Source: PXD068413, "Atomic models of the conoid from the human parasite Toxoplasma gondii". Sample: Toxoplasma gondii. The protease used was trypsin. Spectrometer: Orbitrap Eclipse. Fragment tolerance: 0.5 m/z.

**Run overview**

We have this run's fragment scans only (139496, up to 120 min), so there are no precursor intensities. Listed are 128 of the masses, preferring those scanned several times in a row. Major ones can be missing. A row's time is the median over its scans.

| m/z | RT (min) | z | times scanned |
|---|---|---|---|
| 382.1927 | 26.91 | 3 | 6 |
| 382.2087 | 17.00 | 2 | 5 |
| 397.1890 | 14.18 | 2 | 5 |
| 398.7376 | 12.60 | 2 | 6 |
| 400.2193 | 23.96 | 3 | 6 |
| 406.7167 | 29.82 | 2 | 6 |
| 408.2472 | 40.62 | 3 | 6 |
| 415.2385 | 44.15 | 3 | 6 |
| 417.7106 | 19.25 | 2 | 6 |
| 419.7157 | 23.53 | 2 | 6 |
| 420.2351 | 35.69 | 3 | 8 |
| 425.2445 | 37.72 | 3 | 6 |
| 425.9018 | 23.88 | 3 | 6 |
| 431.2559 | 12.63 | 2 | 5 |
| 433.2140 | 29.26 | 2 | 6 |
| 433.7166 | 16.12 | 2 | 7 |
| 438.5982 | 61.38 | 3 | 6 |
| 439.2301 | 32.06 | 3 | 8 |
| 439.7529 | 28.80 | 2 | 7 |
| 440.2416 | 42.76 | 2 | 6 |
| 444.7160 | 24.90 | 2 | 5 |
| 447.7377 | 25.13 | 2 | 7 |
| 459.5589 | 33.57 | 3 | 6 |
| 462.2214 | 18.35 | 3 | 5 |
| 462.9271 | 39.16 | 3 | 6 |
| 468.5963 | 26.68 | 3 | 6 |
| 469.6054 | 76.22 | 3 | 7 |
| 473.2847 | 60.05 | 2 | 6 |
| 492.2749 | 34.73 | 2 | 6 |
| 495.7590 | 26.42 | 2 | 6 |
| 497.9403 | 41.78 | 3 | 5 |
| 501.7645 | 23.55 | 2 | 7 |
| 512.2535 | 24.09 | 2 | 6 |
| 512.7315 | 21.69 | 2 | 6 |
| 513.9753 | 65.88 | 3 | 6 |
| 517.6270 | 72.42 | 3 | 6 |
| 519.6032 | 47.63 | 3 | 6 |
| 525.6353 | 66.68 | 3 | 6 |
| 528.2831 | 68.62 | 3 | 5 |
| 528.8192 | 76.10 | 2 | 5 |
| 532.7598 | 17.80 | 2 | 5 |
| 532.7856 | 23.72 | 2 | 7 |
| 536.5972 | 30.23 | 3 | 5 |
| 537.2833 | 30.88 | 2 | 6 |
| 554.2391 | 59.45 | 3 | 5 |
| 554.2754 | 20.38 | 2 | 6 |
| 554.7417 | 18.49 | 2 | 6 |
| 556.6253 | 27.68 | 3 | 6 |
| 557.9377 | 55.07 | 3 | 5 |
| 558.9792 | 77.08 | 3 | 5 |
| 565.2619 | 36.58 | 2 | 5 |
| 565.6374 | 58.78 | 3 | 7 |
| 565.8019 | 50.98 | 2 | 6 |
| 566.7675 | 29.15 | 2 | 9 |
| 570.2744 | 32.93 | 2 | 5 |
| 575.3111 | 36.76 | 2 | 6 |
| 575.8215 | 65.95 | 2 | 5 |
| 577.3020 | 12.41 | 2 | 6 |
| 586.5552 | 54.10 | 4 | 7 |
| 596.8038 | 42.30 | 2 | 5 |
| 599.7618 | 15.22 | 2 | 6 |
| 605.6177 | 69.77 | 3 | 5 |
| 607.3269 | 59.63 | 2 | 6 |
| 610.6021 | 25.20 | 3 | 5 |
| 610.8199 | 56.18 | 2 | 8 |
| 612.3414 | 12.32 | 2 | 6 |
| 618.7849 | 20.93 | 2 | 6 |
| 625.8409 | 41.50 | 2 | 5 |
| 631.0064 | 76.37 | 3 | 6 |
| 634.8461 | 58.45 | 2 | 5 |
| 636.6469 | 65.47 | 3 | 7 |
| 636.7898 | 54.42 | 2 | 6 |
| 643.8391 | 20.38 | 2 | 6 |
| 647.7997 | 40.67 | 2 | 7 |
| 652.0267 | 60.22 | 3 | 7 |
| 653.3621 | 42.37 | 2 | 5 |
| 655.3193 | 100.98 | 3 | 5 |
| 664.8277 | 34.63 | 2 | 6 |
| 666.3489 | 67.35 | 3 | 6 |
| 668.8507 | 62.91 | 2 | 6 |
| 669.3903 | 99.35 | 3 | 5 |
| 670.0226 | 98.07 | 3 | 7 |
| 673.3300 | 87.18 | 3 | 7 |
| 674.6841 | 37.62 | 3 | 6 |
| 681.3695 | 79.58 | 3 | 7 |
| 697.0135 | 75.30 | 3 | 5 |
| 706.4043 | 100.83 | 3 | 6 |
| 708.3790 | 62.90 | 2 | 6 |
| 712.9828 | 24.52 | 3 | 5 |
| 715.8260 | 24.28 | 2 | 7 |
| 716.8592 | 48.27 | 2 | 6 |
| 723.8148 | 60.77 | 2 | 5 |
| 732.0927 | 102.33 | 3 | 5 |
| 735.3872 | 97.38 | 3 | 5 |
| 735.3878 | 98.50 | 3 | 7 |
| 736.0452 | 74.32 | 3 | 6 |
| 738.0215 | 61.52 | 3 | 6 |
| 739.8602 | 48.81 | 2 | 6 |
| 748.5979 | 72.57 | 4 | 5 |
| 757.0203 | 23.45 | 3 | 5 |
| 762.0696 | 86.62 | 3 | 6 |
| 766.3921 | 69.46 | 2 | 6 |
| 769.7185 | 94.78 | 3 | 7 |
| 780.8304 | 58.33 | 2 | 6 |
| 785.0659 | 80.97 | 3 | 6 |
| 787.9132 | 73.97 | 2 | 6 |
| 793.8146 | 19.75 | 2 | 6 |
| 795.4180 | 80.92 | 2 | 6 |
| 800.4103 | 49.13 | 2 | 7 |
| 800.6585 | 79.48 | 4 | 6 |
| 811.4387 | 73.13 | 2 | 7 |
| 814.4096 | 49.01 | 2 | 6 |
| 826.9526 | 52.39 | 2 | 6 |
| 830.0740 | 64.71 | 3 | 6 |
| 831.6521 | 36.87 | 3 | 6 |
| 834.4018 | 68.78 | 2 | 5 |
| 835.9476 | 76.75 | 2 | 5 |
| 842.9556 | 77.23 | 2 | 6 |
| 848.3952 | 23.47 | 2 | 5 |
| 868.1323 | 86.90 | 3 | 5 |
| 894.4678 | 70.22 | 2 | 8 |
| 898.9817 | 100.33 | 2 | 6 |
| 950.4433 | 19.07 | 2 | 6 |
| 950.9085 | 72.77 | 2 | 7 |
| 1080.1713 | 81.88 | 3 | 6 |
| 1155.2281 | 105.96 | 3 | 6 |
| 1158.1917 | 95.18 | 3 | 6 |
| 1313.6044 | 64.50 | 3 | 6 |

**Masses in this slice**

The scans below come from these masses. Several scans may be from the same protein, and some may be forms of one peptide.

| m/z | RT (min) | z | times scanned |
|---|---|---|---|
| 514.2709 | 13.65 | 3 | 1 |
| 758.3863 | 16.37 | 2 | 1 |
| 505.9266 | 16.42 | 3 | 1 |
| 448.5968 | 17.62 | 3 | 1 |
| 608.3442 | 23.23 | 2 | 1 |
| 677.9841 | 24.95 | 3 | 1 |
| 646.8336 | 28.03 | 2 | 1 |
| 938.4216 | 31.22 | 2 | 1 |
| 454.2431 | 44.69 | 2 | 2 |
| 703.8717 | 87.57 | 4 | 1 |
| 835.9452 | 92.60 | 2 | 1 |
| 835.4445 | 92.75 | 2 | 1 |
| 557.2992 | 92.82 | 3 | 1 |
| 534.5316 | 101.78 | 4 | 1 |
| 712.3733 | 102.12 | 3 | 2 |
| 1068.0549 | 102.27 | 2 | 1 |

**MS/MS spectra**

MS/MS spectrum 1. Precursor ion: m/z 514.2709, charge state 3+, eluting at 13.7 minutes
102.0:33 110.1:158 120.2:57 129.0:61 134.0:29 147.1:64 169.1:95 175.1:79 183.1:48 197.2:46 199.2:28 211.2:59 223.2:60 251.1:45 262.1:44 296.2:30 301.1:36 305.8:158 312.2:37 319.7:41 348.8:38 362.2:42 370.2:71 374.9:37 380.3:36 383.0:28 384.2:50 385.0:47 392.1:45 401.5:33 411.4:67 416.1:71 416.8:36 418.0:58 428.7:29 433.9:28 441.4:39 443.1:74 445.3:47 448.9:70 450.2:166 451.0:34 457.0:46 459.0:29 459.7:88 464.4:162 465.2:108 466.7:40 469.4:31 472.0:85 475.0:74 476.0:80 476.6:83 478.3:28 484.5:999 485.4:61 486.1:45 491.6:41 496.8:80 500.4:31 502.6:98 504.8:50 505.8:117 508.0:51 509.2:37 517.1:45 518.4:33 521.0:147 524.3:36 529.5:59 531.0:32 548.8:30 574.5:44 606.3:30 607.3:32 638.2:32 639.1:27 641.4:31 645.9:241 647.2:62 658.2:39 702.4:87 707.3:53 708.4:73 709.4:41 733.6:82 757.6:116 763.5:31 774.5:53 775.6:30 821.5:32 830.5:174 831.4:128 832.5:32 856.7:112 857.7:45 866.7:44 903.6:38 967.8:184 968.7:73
Candidate: HLHLHEEAEAARK - confident, 99%
From: Uncharacterized protein (TGRH88_067820, A0A7J6K1W3)
Assigned peaks: 147.1 = y(1); 445.3 = y(4); 774.5 = y(7); 903.6 = y(8); 521.0 = y(9)++; 645.9 = y(11)++; 702.4 = y(12)++; 484.5 = b(8)++; 110.1 = immonium H; 775.6 = y(7) isotope

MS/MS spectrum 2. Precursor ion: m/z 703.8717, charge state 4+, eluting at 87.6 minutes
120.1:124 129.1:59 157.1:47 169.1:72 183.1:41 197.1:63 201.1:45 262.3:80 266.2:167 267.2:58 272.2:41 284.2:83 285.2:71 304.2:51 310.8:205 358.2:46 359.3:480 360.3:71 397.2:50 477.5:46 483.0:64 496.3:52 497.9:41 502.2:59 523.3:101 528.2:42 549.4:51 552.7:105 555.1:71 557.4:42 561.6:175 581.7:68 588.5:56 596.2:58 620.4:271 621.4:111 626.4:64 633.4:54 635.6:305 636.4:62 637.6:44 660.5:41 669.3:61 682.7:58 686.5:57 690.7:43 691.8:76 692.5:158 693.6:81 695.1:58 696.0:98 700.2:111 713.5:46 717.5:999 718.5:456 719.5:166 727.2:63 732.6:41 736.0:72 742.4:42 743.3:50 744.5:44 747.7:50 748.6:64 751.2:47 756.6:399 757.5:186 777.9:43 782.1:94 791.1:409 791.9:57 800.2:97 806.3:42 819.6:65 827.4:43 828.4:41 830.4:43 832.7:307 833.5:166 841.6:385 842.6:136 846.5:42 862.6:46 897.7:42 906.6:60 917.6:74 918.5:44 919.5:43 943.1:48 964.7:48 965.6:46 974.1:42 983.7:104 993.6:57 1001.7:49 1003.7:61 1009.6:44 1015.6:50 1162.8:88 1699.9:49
Candidate: EAAHLRDLSEFLESTPVSLPPPPGPR - confident, 99%
From: Uncharacterized protein (TGRH88_067820, A0A7J6K1W3)
Assigned peaks: 523.3 = y(5); 620.4 = y(6); 310.8 = y(6)++; 717.5 = y(7); 359.3 = y(7)++; 830.4 = y(8); 917.6 = y(9); 201.1 = b(2); 906.6 = b(8); 993.6 = b(9); 635.6 = b(11)++; 756.6 = b(13)++; 800.2 = b(14)++; 1699.9 = b(15); 157.1 = y(1)-H2O; 183.1 = b(2)-H2O; 791.1 = b(14)-H2O++; 841.6 = b(15)-H2O++; 120.1 = immonium F; 621.4 = y(6) isotope; 718.5 = y(7) isotope; 918.5 = y(9) isotope

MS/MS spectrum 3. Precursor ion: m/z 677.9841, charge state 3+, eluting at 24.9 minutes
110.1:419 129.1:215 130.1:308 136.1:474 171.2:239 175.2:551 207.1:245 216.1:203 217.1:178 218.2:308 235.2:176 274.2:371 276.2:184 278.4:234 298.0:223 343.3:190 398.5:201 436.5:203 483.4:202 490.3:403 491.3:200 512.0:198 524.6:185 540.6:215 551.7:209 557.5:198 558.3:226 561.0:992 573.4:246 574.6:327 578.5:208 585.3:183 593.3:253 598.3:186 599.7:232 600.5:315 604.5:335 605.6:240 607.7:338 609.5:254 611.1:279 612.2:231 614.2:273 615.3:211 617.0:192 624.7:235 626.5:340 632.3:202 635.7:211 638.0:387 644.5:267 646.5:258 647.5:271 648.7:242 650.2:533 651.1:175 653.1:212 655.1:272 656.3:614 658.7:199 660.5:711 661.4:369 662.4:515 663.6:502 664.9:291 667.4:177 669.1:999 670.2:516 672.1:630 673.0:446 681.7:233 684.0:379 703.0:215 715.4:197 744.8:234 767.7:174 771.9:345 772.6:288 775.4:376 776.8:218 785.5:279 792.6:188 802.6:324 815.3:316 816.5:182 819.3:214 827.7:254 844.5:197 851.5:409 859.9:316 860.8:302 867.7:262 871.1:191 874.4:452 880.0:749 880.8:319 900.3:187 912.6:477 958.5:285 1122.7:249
Candidate: RRLEETYGDSYGDSEVR - confident, 99%
From: Uncharacterized protein (TGRH88_067820, A0A7J6K1W3)
Assigned peaks: 175.2 = y(1); 274.2 = y(2); 490.3 = y(4); 662.4 = y(6); 912.6 = y(8); 278.4 = b(4)++; 785.5 = b(6); 561.0 = b(9)++; 604.5 = b(10)++; 771.9 = b(13)++; 815.3 = b(14)++; 880.0 = b(15)++; 667.4 = b(5)-NH3; 871.1 = b(15)-H2O++; 129.1 = a(1); 672.1 = precursor-H2O+++; 136.1 = immonium Y

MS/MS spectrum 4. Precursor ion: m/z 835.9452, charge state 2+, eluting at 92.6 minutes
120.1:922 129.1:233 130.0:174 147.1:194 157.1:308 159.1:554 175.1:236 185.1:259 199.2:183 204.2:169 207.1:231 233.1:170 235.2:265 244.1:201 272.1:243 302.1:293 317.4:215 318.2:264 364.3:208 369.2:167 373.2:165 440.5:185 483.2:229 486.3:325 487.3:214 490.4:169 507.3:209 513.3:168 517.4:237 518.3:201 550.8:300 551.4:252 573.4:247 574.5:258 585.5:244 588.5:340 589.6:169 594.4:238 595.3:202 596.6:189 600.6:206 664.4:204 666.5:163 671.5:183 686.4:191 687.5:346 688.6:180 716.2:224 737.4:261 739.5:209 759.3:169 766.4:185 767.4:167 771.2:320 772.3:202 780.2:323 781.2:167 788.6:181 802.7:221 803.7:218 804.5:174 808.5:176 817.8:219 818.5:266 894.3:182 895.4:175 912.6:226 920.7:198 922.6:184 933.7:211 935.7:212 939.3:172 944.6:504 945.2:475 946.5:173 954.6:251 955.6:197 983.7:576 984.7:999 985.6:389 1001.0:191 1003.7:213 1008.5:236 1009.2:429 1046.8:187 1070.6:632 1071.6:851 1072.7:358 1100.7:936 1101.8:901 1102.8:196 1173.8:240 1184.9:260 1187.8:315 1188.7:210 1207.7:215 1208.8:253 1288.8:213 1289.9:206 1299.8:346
Candidate: FSFTSPSQTVASLLGK at M+1 - confident, 99%
From: Uncharacterized protein (TGRH88_067820, A0A7J6K1W3)
Assigned peaks: 147.1 = y(1); 204.2 = y(2); 317.4 = y(3); 517.4 = y(5); 588.5 = y(6); 687.5 = y(7); 788.6 = y(8); 1003.7 = y(10); 1100.7 = y(11); 550.8 = y(11)++; 1187.8 = y(12); 594.4 = y(12)++; 1288.8 = y(13); 235.2 = b(2); 483.2 = b(4); 983.7 = b(9); 364.3 = b(3)-H2O; 207.1 = a(2); 589.6 = y(6) isotope; 688.6 = y(7) isotope; 1188.7 = y(12) isotope; 1289.9 = y(13) isotope

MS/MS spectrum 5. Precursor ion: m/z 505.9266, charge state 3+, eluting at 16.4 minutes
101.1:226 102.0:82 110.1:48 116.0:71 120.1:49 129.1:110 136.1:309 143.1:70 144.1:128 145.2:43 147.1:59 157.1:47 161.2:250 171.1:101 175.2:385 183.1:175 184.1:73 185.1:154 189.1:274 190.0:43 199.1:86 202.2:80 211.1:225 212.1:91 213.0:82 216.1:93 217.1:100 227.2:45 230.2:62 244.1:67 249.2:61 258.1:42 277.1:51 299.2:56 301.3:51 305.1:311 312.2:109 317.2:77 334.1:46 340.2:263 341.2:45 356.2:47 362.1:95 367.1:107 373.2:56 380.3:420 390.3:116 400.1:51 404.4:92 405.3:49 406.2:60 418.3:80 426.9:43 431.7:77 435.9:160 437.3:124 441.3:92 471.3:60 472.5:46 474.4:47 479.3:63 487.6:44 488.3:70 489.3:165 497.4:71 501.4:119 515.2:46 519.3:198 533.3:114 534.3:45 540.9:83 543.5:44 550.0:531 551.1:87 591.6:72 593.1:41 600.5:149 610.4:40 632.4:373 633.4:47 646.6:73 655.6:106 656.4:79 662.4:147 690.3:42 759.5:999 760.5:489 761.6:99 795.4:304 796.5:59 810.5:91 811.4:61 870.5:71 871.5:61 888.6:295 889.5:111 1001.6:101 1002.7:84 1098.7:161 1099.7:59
Candidate: TSQTPLEPEETKR - confident, 99%
From: Uncharacterized protein (TGRH88_067820, A0A7J6K1W3)
Assigned peaks: 175.2 = y(1); 404.4 = y(3); 533.3 = y(4); 662.4 = y(5); 759.5 = y(6); 380.3 = y(6)++; 888.6 = y(7); 1001.6 = y(8); 501.4 = y(8)++; 1098.7 = y(9); 550.0 = y(9)++; 367.1 = y(9)+++; 600.5 = y(10)++; 189.1 = b(2); 317.2 = b(3); 418.3 = b(4); 870.5 = y(7)-H2O; 435.9 = y(7)-H2O++; 540.9 = y(9)-H2O++; 655.6 = y(11)-H2O++; 171.1 = b(2)-H2O; 299.2 = b(3)-H2O; 610.4 = b(6)-H2O; 161.2 = a(2); 390.3 = a(4); 534.3 = y(4) isotope; 760.5 = y(6) isotope; 889.5 = y(7) isotope; 1099.7 = y(9) isotope

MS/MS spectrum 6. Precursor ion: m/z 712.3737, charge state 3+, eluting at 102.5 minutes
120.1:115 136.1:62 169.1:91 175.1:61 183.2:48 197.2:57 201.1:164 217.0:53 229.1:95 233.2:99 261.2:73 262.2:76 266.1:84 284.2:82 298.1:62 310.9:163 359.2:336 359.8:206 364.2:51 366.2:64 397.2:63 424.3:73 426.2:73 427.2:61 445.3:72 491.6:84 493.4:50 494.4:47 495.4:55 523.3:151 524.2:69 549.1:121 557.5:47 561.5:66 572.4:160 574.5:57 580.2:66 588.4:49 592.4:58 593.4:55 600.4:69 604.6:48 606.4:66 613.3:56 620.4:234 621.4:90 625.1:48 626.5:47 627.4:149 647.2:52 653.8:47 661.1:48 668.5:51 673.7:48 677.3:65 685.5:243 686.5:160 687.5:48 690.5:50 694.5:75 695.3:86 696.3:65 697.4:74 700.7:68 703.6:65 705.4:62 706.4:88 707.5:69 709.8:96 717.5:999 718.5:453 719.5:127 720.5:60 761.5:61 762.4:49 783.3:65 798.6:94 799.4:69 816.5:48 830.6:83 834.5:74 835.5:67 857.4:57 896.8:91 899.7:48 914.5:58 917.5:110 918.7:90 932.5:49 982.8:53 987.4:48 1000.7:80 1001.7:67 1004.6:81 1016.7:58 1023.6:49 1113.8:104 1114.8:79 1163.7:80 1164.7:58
Relative to scan 2, this peptide measures about 677.36 Da lighter. The peaks in common include scan 2's y(5), y(6), y(6)++, y(7), y(7)++, y(8) and y(9). Shifted by that mass: that scan's b(8) to 229.1 (b(2) here).
Candidate: DLSEFLESTPVSLPPPPGPR - confident, 99%
From: Uncharacterized protein (TGRH88_067820, A0A7J6K1W3)
Assigned peaks: 175.1 = y(1); 426.2 = y(4); 523.3 = y(5); 620.4 = y(6); 310.9 = y(6)++; 717.5 = y(7); 359.2 = y(7)++; 830.6 = y(8); 917.5 = y(9); 1016.7 = y(10); 1113.8 = y(11); 557.5 = y(11)++; 229.1 = b(2); 445.3 = b(4); 592.4 = b(5); 705.4 = b(6); 834.5 = b(7); 709.8 = b(13)++; 932.5 = b(18)++; 298.1 = b(3)-H2O; 1004.6 = b(9)-H2O; 201.1 = a(2); 706.4 = precursor-H2O+++; 120.1 = immonium F; 524.2 = y(5) isotope; 621.4 = y(6) isotope; 718.5 = y(7) isotope; 1114.8 = y(11) isotope

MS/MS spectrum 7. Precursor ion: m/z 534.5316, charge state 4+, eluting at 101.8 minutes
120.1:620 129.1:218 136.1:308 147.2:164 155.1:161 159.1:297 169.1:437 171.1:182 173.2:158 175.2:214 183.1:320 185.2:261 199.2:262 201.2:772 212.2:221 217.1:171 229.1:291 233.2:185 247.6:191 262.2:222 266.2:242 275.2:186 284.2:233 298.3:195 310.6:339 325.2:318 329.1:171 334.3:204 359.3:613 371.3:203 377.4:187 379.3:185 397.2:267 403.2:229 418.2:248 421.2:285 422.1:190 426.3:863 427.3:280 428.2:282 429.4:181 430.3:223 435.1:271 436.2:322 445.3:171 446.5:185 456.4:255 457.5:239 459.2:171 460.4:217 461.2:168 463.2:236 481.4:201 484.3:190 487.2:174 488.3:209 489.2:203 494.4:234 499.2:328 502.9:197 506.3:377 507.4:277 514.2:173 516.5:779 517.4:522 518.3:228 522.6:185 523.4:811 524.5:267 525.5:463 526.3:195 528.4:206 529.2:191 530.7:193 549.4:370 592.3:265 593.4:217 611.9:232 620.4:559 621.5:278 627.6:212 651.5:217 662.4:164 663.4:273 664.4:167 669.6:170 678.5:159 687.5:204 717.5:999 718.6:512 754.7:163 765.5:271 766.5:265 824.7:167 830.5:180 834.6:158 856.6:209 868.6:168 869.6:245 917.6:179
The same neutral mass as scan 6, in a different charge state. The peaks in common include scan 6's y(1), y(4), y(5), y(6), y(7), y(7)++, y(8) and y(9).
Candidate: DLSEFLESTPVSLPPPPGPR - confident, 99%
From: Uncharacterized protein (TGRH88_067820, A0A7J6K1W3)
Assigned peaks: 175.2 = y(1); 426.3 = y(4); 523.4 = y(5); 620.4 = y(6); 717.5 = y(7); 359.3 = y(7)++; 830.5 = y(8); 917.6 = y(9); 651.5 = y(13)++; 229.1 = b(2); 445.3 = b(4); 592.3 = b(5); 201.2 = a(2); 120.1 = immonium F; 524.5 = y(5) isotope; 621.5 = y(6) isotope; 718.6 = y(7) isotope

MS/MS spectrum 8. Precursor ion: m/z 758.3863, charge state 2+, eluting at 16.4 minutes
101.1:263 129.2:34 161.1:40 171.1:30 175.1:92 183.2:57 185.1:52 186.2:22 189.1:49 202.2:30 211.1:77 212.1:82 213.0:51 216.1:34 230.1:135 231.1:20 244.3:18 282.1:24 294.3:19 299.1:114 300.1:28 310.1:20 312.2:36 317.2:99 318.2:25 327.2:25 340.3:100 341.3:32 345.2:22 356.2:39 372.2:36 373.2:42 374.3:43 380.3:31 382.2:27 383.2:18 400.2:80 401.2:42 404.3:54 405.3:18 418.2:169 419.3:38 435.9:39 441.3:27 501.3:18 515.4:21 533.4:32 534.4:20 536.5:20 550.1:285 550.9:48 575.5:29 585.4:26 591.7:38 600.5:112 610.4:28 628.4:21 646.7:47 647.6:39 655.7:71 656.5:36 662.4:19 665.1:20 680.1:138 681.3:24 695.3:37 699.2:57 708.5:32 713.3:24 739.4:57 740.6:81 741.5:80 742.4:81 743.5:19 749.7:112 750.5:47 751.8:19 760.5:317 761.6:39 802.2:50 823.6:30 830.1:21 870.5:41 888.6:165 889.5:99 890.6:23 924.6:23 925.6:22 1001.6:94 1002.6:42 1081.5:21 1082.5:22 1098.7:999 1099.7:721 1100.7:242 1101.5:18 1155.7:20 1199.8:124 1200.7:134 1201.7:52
The same neutral mass as scan 5, at another charge and at about the same time. The peaks in common include scan 5's y(3), y(4), y(5), y(7), y(8), y(9), y(9)++ and y(10)++.
Candidate: TSQTPLEPEETKR - confident, 99%
From: Uncharacterized protein (TGRH88_067820, A0A7J6K1W3)
Assigned peaks: 175.1 = y(1); 404.3 = y(3); 533.4 = y(4); 662.4 = y(5); 888.6 = y(7); 1001.6 = y(8); 1098.7 = y(9); 550.1 = y(9)++; 1199.8 = y(10); 600.5 = y(10)++; 189.1 = b(2); 317.2 = b(3); 418.2 = b(4); 628.4 = b(6); 742.4 = y(6)-NH3; 870.5 = y(7)-H2O; 171.1 = b(2)-H2O; 299.1 = b(3)-H2O; 400.2 = b(4)-H2O; 610.4 = b(6)-H2O; 739.4 = b(7)-H2O; 740.6 = b(7)-NH3; 161.1 = a(2); 749.7 = precursor-H2O++; 405.3 = y(3) isotope; 419.3 = b(4) isotope; 743.5 = y(6)-NH3 isotope; 889.5 = y(7) isotope; 1002.6 = y(8) isotope; 1099.7 = y(9) isotope

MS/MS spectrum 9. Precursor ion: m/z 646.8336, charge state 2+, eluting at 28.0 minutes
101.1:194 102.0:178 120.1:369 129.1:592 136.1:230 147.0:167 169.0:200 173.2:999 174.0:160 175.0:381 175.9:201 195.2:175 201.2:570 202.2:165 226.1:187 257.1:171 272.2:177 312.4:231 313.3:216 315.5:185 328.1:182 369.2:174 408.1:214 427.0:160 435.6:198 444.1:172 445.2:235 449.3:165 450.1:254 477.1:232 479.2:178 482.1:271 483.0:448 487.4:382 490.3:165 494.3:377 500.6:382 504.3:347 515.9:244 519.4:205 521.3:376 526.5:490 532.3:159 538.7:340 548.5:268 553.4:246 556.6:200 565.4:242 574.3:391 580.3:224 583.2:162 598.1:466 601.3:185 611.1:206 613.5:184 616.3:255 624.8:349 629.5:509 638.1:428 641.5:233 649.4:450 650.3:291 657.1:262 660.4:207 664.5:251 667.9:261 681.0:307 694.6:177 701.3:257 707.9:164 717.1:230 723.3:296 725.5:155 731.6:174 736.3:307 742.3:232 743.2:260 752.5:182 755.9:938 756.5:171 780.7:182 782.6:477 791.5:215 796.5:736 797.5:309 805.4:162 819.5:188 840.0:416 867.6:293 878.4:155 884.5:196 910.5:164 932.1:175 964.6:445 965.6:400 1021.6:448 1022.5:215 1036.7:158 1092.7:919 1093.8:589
Candidate: TVAGPAFQATSSR - confident, 99%
From: Uncharacterized protein (TGRH88_067820, A0A7J6K1W3)
Assigned peaks: 521.3 = y(5); 649.4 = y(6); 796.5 = y(7); 867.6 = y(8); 964.6 = y(9); 483.0 = y(9)++; 1021.6 = y(10); 1092.7 = y(11); 201.2 = b(2); 272.2 = b(3); 479.2 = b(6)-H2O; 173.2 = a(2); 638.1 = precursor-H2O++; 120.1 = immonium F; 797.5 = y(7) isotope; 1022.5 = y(10) isotope; 1093.8 = y(11) isotope

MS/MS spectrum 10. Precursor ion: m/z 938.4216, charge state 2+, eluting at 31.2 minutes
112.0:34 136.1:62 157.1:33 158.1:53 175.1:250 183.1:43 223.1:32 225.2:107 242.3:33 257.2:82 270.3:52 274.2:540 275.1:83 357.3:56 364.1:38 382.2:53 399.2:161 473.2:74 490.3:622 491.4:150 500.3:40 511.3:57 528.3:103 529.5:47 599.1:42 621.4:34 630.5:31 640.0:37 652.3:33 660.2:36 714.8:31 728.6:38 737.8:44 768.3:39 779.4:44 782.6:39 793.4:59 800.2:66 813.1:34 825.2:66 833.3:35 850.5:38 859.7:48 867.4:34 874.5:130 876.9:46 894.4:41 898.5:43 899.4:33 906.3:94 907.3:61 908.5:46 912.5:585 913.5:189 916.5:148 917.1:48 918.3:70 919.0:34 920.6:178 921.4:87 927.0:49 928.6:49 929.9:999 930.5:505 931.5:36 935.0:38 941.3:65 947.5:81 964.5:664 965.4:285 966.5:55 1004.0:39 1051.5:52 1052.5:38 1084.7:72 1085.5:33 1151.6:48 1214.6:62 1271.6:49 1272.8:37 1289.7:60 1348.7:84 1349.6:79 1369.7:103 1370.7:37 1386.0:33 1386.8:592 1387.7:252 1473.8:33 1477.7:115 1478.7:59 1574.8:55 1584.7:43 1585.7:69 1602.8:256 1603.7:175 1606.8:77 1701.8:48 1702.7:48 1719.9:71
Compared with scan 3, the neutral mass is about 156.10 Da lighter. The peaks in common include that scan's y(1), y(2), y(4) and y(8).
Candidate: RLEETYGDSYGDSEVR - confident, 99%
From: Uncharacterized protein (TGRH88_067820, A0A7J6K1W3)
Assigned peaks: 175.1 = y(1); 274.2 = y(2); 490.3 = y(4); 912.5 = y(8); 1348.7 = y(12); 1477.7 = y(13); 1606.8 = y(14); 1719.9 = y(15); 270.3 = b(2); 399.2 = b(3); 528.3 = b(4); 964.5 = b(8); 1051.5 = b(9); 1214.6 = b(10); 1271.6 = b(11); 1386.8 = b(12); 1473.8 = b(13); 1602.8 = b(14); 157.1 = y(1)-H2O; 158.1 = y(1)-NH3; 257.2 = y(2)-NH3; 473.2 = y(4)-NH3; 894.4 = y(8)-H2O; 382.2 = b(3)-NH3; 511.3 = b(4)-NH3; 947.5 = b(8)-NH3; 1369.7 = b(12)-NH3; 1584.7 = b(14)-H2O; 1585.7 = b(14)-NH3; 242.3 = a(2); 500.3 = a(4); 1574.8 = a(14); 929.9 = precursor-H2O++; 136.1 = immonium Y; 491.4 = y(4) isotope; 529.5 = b(4) isotope; 913.5 = y(8) isotope; 965.4 = b(8) isotope; 1052.5 = b(9) isotope; 1272.8 = b(11) isotope; 1349.6 = y(12) isotope; 1370.7 = b(12)-NH3 isotope; 1387.7 = b(12) isotope; 1478.7 = y(13) isotope; 1603.7 = b(14) isotope

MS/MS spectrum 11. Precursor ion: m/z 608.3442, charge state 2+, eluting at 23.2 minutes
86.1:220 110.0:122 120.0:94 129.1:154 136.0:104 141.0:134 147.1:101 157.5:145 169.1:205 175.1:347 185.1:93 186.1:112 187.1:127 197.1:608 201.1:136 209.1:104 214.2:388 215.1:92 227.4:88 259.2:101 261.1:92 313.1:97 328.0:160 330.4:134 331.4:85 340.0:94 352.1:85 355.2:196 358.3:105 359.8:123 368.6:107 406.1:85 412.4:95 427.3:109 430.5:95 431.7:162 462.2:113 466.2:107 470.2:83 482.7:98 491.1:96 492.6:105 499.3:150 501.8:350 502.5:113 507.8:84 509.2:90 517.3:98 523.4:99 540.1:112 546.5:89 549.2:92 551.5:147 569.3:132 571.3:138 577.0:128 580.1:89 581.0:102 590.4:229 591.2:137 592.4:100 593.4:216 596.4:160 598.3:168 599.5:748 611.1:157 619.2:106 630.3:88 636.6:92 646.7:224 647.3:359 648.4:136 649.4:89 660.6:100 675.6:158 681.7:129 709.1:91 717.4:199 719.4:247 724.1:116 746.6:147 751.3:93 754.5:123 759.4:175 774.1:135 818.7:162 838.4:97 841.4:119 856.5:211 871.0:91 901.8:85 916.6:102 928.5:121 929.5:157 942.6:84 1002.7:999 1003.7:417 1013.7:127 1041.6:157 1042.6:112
Candidate: GRPSVASVSSLR - confident, 99%
From: Uncharacterized protein (TGRH88_067820, A0A7J6K1W3)
Assigned peaks: 175.1 = y(1); 648.4 = y(6); 719.4 = y(7); 1002.7 = y(10); 501.8 = y(10)++; 214.2 = b(2); 754.5 = b(8); 841.4 = b(9); 928.5 = b(10); 1041.6 = b(11); 197.1 = b(2)-NH3; 186.1 = a(2); 599.5 = precursor-H2O++; 86.1 = immonium L/I; 1003.7 = y(10) isotope; 1042.6 = b(11) isotope

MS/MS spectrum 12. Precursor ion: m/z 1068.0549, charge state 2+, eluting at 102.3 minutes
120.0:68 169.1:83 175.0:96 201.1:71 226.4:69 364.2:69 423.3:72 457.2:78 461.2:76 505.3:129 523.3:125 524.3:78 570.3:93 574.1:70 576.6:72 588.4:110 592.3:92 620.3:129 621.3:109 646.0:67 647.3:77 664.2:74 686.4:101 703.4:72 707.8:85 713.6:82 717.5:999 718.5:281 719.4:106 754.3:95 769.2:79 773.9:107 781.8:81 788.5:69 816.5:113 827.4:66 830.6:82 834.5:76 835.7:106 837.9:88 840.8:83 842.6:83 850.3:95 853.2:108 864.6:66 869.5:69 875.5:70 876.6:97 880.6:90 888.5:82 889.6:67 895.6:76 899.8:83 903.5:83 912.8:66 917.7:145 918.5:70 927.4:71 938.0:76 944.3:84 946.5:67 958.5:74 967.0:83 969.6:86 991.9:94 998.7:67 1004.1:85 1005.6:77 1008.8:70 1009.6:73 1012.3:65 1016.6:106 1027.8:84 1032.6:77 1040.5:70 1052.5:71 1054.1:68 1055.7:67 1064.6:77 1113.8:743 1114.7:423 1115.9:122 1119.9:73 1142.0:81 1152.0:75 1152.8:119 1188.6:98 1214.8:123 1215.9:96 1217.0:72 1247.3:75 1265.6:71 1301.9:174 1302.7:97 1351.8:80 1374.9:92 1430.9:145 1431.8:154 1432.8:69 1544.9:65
Same neutral mass as scan 7, at another charge and at about the same time. The peaks in common include scan 7's b(5), y(1), y(5), y(6), y(7), y(8) and y(9).
Candidate: DLSEFLESTPVSLPPPPGPR - confident, 99%
From: Uncharacterized protein (TGRH88_067820, A0A7J6K1W3)
Assigned peaks: 175.0 = y(1); 523.3 = y(5); 620.3 = y(6); 717.5 = y(7); 830.6 = y(8); 917.7 = y(9); 1016.6 = y(10); 1113.8 = y(11); 1214.8 = y(12); 1301.9 = y(13); 1430.9 = y(14); 592.3 = b(5); 834.5 = b(7); 505.3 = y(5)-H2O; 998.7 = y(10)-H2O; 816.5 = b(7)-H2O; 903.5 = b(8)-H2O; 201.1 = a(2); 718.5 = y(7) isotope; 918.5 = y(9) isotope; 1114.7 = y(11) isotope; 1215.9 = y(12) isotope; 1302.7 = y(13) isotope; 1431.8 = y(14) isotope

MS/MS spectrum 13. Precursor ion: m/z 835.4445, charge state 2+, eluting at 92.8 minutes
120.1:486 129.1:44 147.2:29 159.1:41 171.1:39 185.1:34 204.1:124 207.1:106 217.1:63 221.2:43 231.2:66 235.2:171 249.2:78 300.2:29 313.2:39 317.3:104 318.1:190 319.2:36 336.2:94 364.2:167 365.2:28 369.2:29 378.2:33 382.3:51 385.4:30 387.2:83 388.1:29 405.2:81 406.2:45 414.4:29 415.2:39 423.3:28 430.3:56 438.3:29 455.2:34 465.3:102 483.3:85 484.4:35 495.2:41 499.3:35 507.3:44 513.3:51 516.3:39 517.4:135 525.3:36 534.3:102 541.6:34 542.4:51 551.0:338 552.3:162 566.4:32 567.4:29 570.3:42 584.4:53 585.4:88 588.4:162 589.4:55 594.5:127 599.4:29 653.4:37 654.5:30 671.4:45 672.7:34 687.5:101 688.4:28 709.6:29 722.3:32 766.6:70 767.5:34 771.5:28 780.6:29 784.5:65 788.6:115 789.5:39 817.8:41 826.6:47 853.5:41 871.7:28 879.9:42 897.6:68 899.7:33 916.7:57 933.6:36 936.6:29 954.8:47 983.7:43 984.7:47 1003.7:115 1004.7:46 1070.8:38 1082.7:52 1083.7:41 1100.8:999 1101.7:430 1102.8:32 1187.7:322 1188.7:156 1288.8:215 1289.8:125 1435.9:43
Candidate: FSFTSPSQTVASLLGK - confident, 99%
From: Uncharacterized protein (TGRH88_067820, A0A7J6K1W3)
Assigned peaks: 147.2 = y(1); 204.1 = y(2); 317.3 = y(3); 430.3 = y(4); 517.4 = y(5); 588.4 = y(6); 687.5 = y(7); 788.6 = y(8); 916.7 = y(9); 1003.7 = y(10); 1100.8 = y(11); 551.0 = y(11)++; 1187.7 = y(12); 594.5 = y(12)++; 1288.8 = y(13); 1435.9 = y(14); 235.2 = b(2); 382.3 = b(3); 483.3 = b(4); 570.3 = b(5); 129.1 = y(1)-H2O; 771.5 = y(8)-NH3; 585.4 = y(12)-H2O++; 217.1 = b(2)-H2O; 364.2 = b(3)-H2O; 465.3 = b(4)-H2O; 552.3 = b(5)-H2O; 207.1 = a(2); 484.4 = b(4) isotope; 589.4 = y(6) isotope; 688.4 = y(7) isotope; 789.5 = y(8) isotope; 1004.7 = y(10) isotope; 1101.7 = y(11) isotope; 1188.7 = y(12) isotope; 1289.8 = y(13) isotope

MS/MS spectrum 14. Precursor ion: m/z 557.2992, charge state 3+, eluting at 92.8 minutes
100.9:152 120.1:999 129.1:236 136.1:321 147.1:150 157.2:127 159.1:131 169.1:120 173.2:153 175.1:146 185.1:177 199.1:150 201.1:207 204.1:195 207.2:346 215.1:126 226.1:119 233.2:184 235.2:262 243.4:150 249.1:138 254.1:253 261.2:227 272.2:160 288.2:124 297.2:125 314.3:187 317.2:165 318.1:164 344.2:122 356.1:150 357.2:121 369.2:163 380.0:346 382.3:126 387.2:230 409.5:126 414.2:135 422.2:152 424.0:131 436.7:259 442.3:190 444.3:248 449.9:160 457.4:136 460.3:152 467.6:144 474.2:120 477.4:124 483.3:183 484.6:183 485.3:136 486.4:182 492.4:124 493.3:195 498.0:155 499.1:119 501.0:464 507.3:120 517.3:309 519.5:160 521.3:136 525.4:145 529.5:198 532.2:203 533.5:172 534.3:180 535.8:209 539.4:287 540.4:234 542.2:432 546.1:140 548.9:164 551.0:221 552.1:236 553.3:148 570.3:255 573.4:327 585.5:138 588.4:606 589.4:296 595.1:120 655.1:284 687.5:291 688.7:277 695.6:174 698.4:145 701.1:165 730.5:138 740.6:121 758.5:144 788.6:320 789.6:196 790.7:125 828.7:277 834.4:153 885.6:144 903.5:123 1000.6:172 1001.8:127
The same neutral mass as scan 13, in a different charge state and at about the same time. The peaks in common include that scan's y(1), y(2), y(3), y(5), y(6), y(7), y(8) and y(11)++.
Candidate: FSFTSPSQTVASLLGK - confident, 99%
From: Uncharacterized protein (TGRH88_067820, A0A7J6K1W3)
Assigned peaks: 147.1 = y(1); 204.1 = y(2); 317.2 = y(3); 517.3 = y(5); 588.4 = y(6); 687.5 = y(7); 788.6 = y(8); 551.0 = y(11)++; 235.2 = b(2); 382.3 = b(3); 483.3 = b(4); 570.3 = b(5); 492.4 = b(9)++; 207.2 = a(2); 120.1 = immonium F; 589.4 = y(6) isotope; 789.6 = y(8) isotope

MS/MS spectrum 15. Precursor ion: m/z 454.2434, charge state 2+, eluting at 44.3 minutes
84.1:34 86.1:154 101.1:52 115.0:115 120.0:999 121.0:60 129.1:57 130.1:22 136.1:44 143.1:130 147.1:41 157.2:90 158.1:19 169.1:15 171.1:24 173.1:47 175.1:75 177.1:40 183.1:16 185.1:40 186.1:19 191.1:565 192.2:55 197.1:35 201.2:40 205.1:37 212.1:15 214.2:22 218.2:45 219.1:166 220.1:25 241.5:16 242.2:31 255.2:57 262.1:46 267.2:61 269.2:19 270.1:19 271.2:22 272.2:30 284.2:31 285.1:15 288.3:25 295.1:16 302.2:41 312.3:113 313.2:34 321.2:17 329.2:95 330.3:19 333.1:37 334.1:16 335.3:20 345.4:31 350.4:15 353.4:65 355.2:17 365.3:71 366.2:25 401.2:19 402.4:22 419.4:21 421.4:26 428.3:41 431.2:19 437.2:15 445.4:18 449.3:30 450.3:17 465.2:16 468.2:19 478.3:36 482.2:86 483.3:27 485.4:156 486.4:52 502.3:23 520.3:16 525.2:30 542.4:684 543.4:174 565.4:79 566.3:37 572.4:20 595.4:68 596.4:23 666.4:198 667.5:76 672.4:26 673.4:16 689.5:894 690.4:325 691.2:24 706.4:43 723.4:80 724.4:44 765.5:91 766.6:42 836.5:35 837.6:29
Candidate: AFFGGVGPR - confident, 99%
From: Uncharacterized protein (TGRH88_067820, A0A7J6K1W3)
Assigned peaks: 175.1 = y(1); 272.2 = y(2); 329.2 = y(3); 428.3 = y(4); 485.4 = y(5); 542.4 = y(6); 689.5 = y(7); 836.5 = y(8); 219.1 = b(2); 157.2 = y(1)-H2O; 255.2 = y(2)-NH3; 312.3 = y(3)-NH3; 672.4 = y(7)-NH3; 201.2 = b(2)-H2O; 191.1 = a(2); 120.0 = immonium F; 486.4 = y(5) isotope; 543.4 = y(6) isotope; 690.4 = y(7) isotope

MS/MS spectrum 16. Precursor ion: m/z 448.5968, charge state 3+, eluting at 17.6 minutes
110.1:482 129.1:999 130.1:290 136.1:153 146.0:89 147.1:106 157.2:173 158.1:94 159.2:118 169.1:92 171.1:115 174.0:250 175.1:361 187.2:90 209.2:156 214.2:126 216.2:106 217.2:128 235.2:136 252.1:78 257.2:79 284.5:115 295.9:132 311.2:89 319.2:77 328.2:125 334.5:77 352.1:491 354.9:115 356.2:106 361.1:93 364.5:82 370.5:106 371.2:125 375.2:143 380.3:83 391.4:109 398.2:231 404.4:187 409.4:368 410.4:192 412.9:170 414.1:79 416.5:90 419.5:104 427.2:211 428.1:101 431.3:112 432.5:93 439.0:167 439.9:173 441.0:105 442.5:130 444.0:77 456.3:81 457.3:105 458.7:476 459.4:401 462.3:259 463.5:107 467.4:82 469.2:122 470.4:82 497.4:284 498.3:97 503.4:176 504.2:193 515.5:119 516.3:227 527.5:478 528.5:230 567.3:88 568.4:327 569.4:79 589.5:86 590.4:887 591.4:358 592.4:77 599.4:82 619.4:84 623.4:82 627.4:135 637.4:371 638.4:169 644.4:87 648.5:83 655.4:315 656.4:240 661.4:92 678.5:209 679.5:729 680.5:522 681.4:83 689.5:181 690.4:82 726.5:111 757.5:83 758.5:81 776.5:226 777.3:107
Candidate: GRPSVASVSSLRK - confident, 99%
From: Uncharacterized protein (TGRH88_067820, A0A7J6K1W3)
Assigned peaks: 147.1 = y(1); 503.4 = y(4); 252.1 = y(4)++; 590.4 = y(5); 689.5 = y(6); 776.5 = y(7); 214.2 = b(2); 311.2 = b(3); 398.2 = b(4); 497.4 = b(5); 568.4 = b(6); 655.4 = b(7); 328.2 = b(7)++; 599.4 = b(12)++; 129.1 = y(1)-H2O; 319.2 = b(7)-H2O++; 498.3 = b(5) isotope; 569.4 = b(6) isotope; 591.4 = y(5) isotope; 690.4 = y(6) isotope; 777.3 = y(7) isotope

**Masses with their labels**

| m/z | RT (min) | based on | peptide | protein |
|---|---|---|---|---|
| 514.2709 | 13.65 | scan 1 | HLHLHEEAEAARK | Uncharacterized protein (A0A7J6K1W3) |
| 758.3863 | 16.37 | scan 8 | TSQTPLEPEETKR | Uncharacterized protein (A0A7J6K1W3) |
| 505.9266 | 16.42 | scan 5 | TSQTPLEPEETKR | Uncharacterized protein (A0A7J6K1W3) |
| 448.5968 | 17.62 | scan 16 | GRPSVASVSSLRK | Uncharacterized protein (A0A7J6K1W3) |
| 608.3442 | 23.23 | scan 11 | GRPSVASVSSLR | Uncharacterized protein (A0A7J6K1W3) |
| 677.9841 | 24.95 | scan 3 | RRLEETYGDSYGDSEVR | Uncharacterized protein (A0A7J6K1W3) |
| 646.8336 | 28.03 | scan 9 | TVAGPAFQATSSR | Uncharacterized protein (A0A7J6K1W3) |
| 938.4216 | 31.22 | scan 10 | RLEETYGDSYGDSEVR | Uncharacterized protein (A0A7J6K1W3) |
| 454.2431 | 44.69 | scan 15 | AFFGGVGPR | Uncharacterized protein (A0A7J6K1W3) |
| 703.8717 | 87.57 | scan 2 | EAAHLRDLSEFLESTPVSLPPPPGPR | Uncharacterized protein (A0A7J6K1W3) |
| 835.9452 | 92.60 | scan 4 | FSFTSPSQTVASLLGK at M+1 | Uncharacterized protein (A0A7J6K1W3) |
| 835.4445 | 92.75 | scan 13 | FSFTSPSQTVASLLGK | Uncharacterized protein (A0A7J6K1W3) |
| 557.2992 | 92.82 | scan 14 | FSFTSPSQTVASLLGK | Uncharacterized protein (A0A7J6K1W3) |
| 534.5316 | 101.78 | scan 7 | DLSEFLESTPVSLPPPPGPR | Uncharacterized protein (A0A7J6K1W3) |
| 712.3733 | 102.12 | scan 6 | DLSEFLESTPVSLPPPPGPR | Uncharacterized protein (A0A7J6K1W3) |
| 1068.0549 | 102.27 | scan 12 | DLSEFLESTPVSLPPPPGPR | Uncharacterized protein (A0A7J6K1W3) |

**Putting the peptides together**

- Scans 1, 2, 3, 4, 5, 6, 7, 8, 9, 10, 11, 12, 13, 14, 15 and 16: 11 peptides of Uncharacterized protein (TGRH88_067820, A0A7J6K1W3). These scans cover residues 652-690, 713-725, 728-743, 746-758, 779-791, 814-822 and 844-860 of its 1082 residues.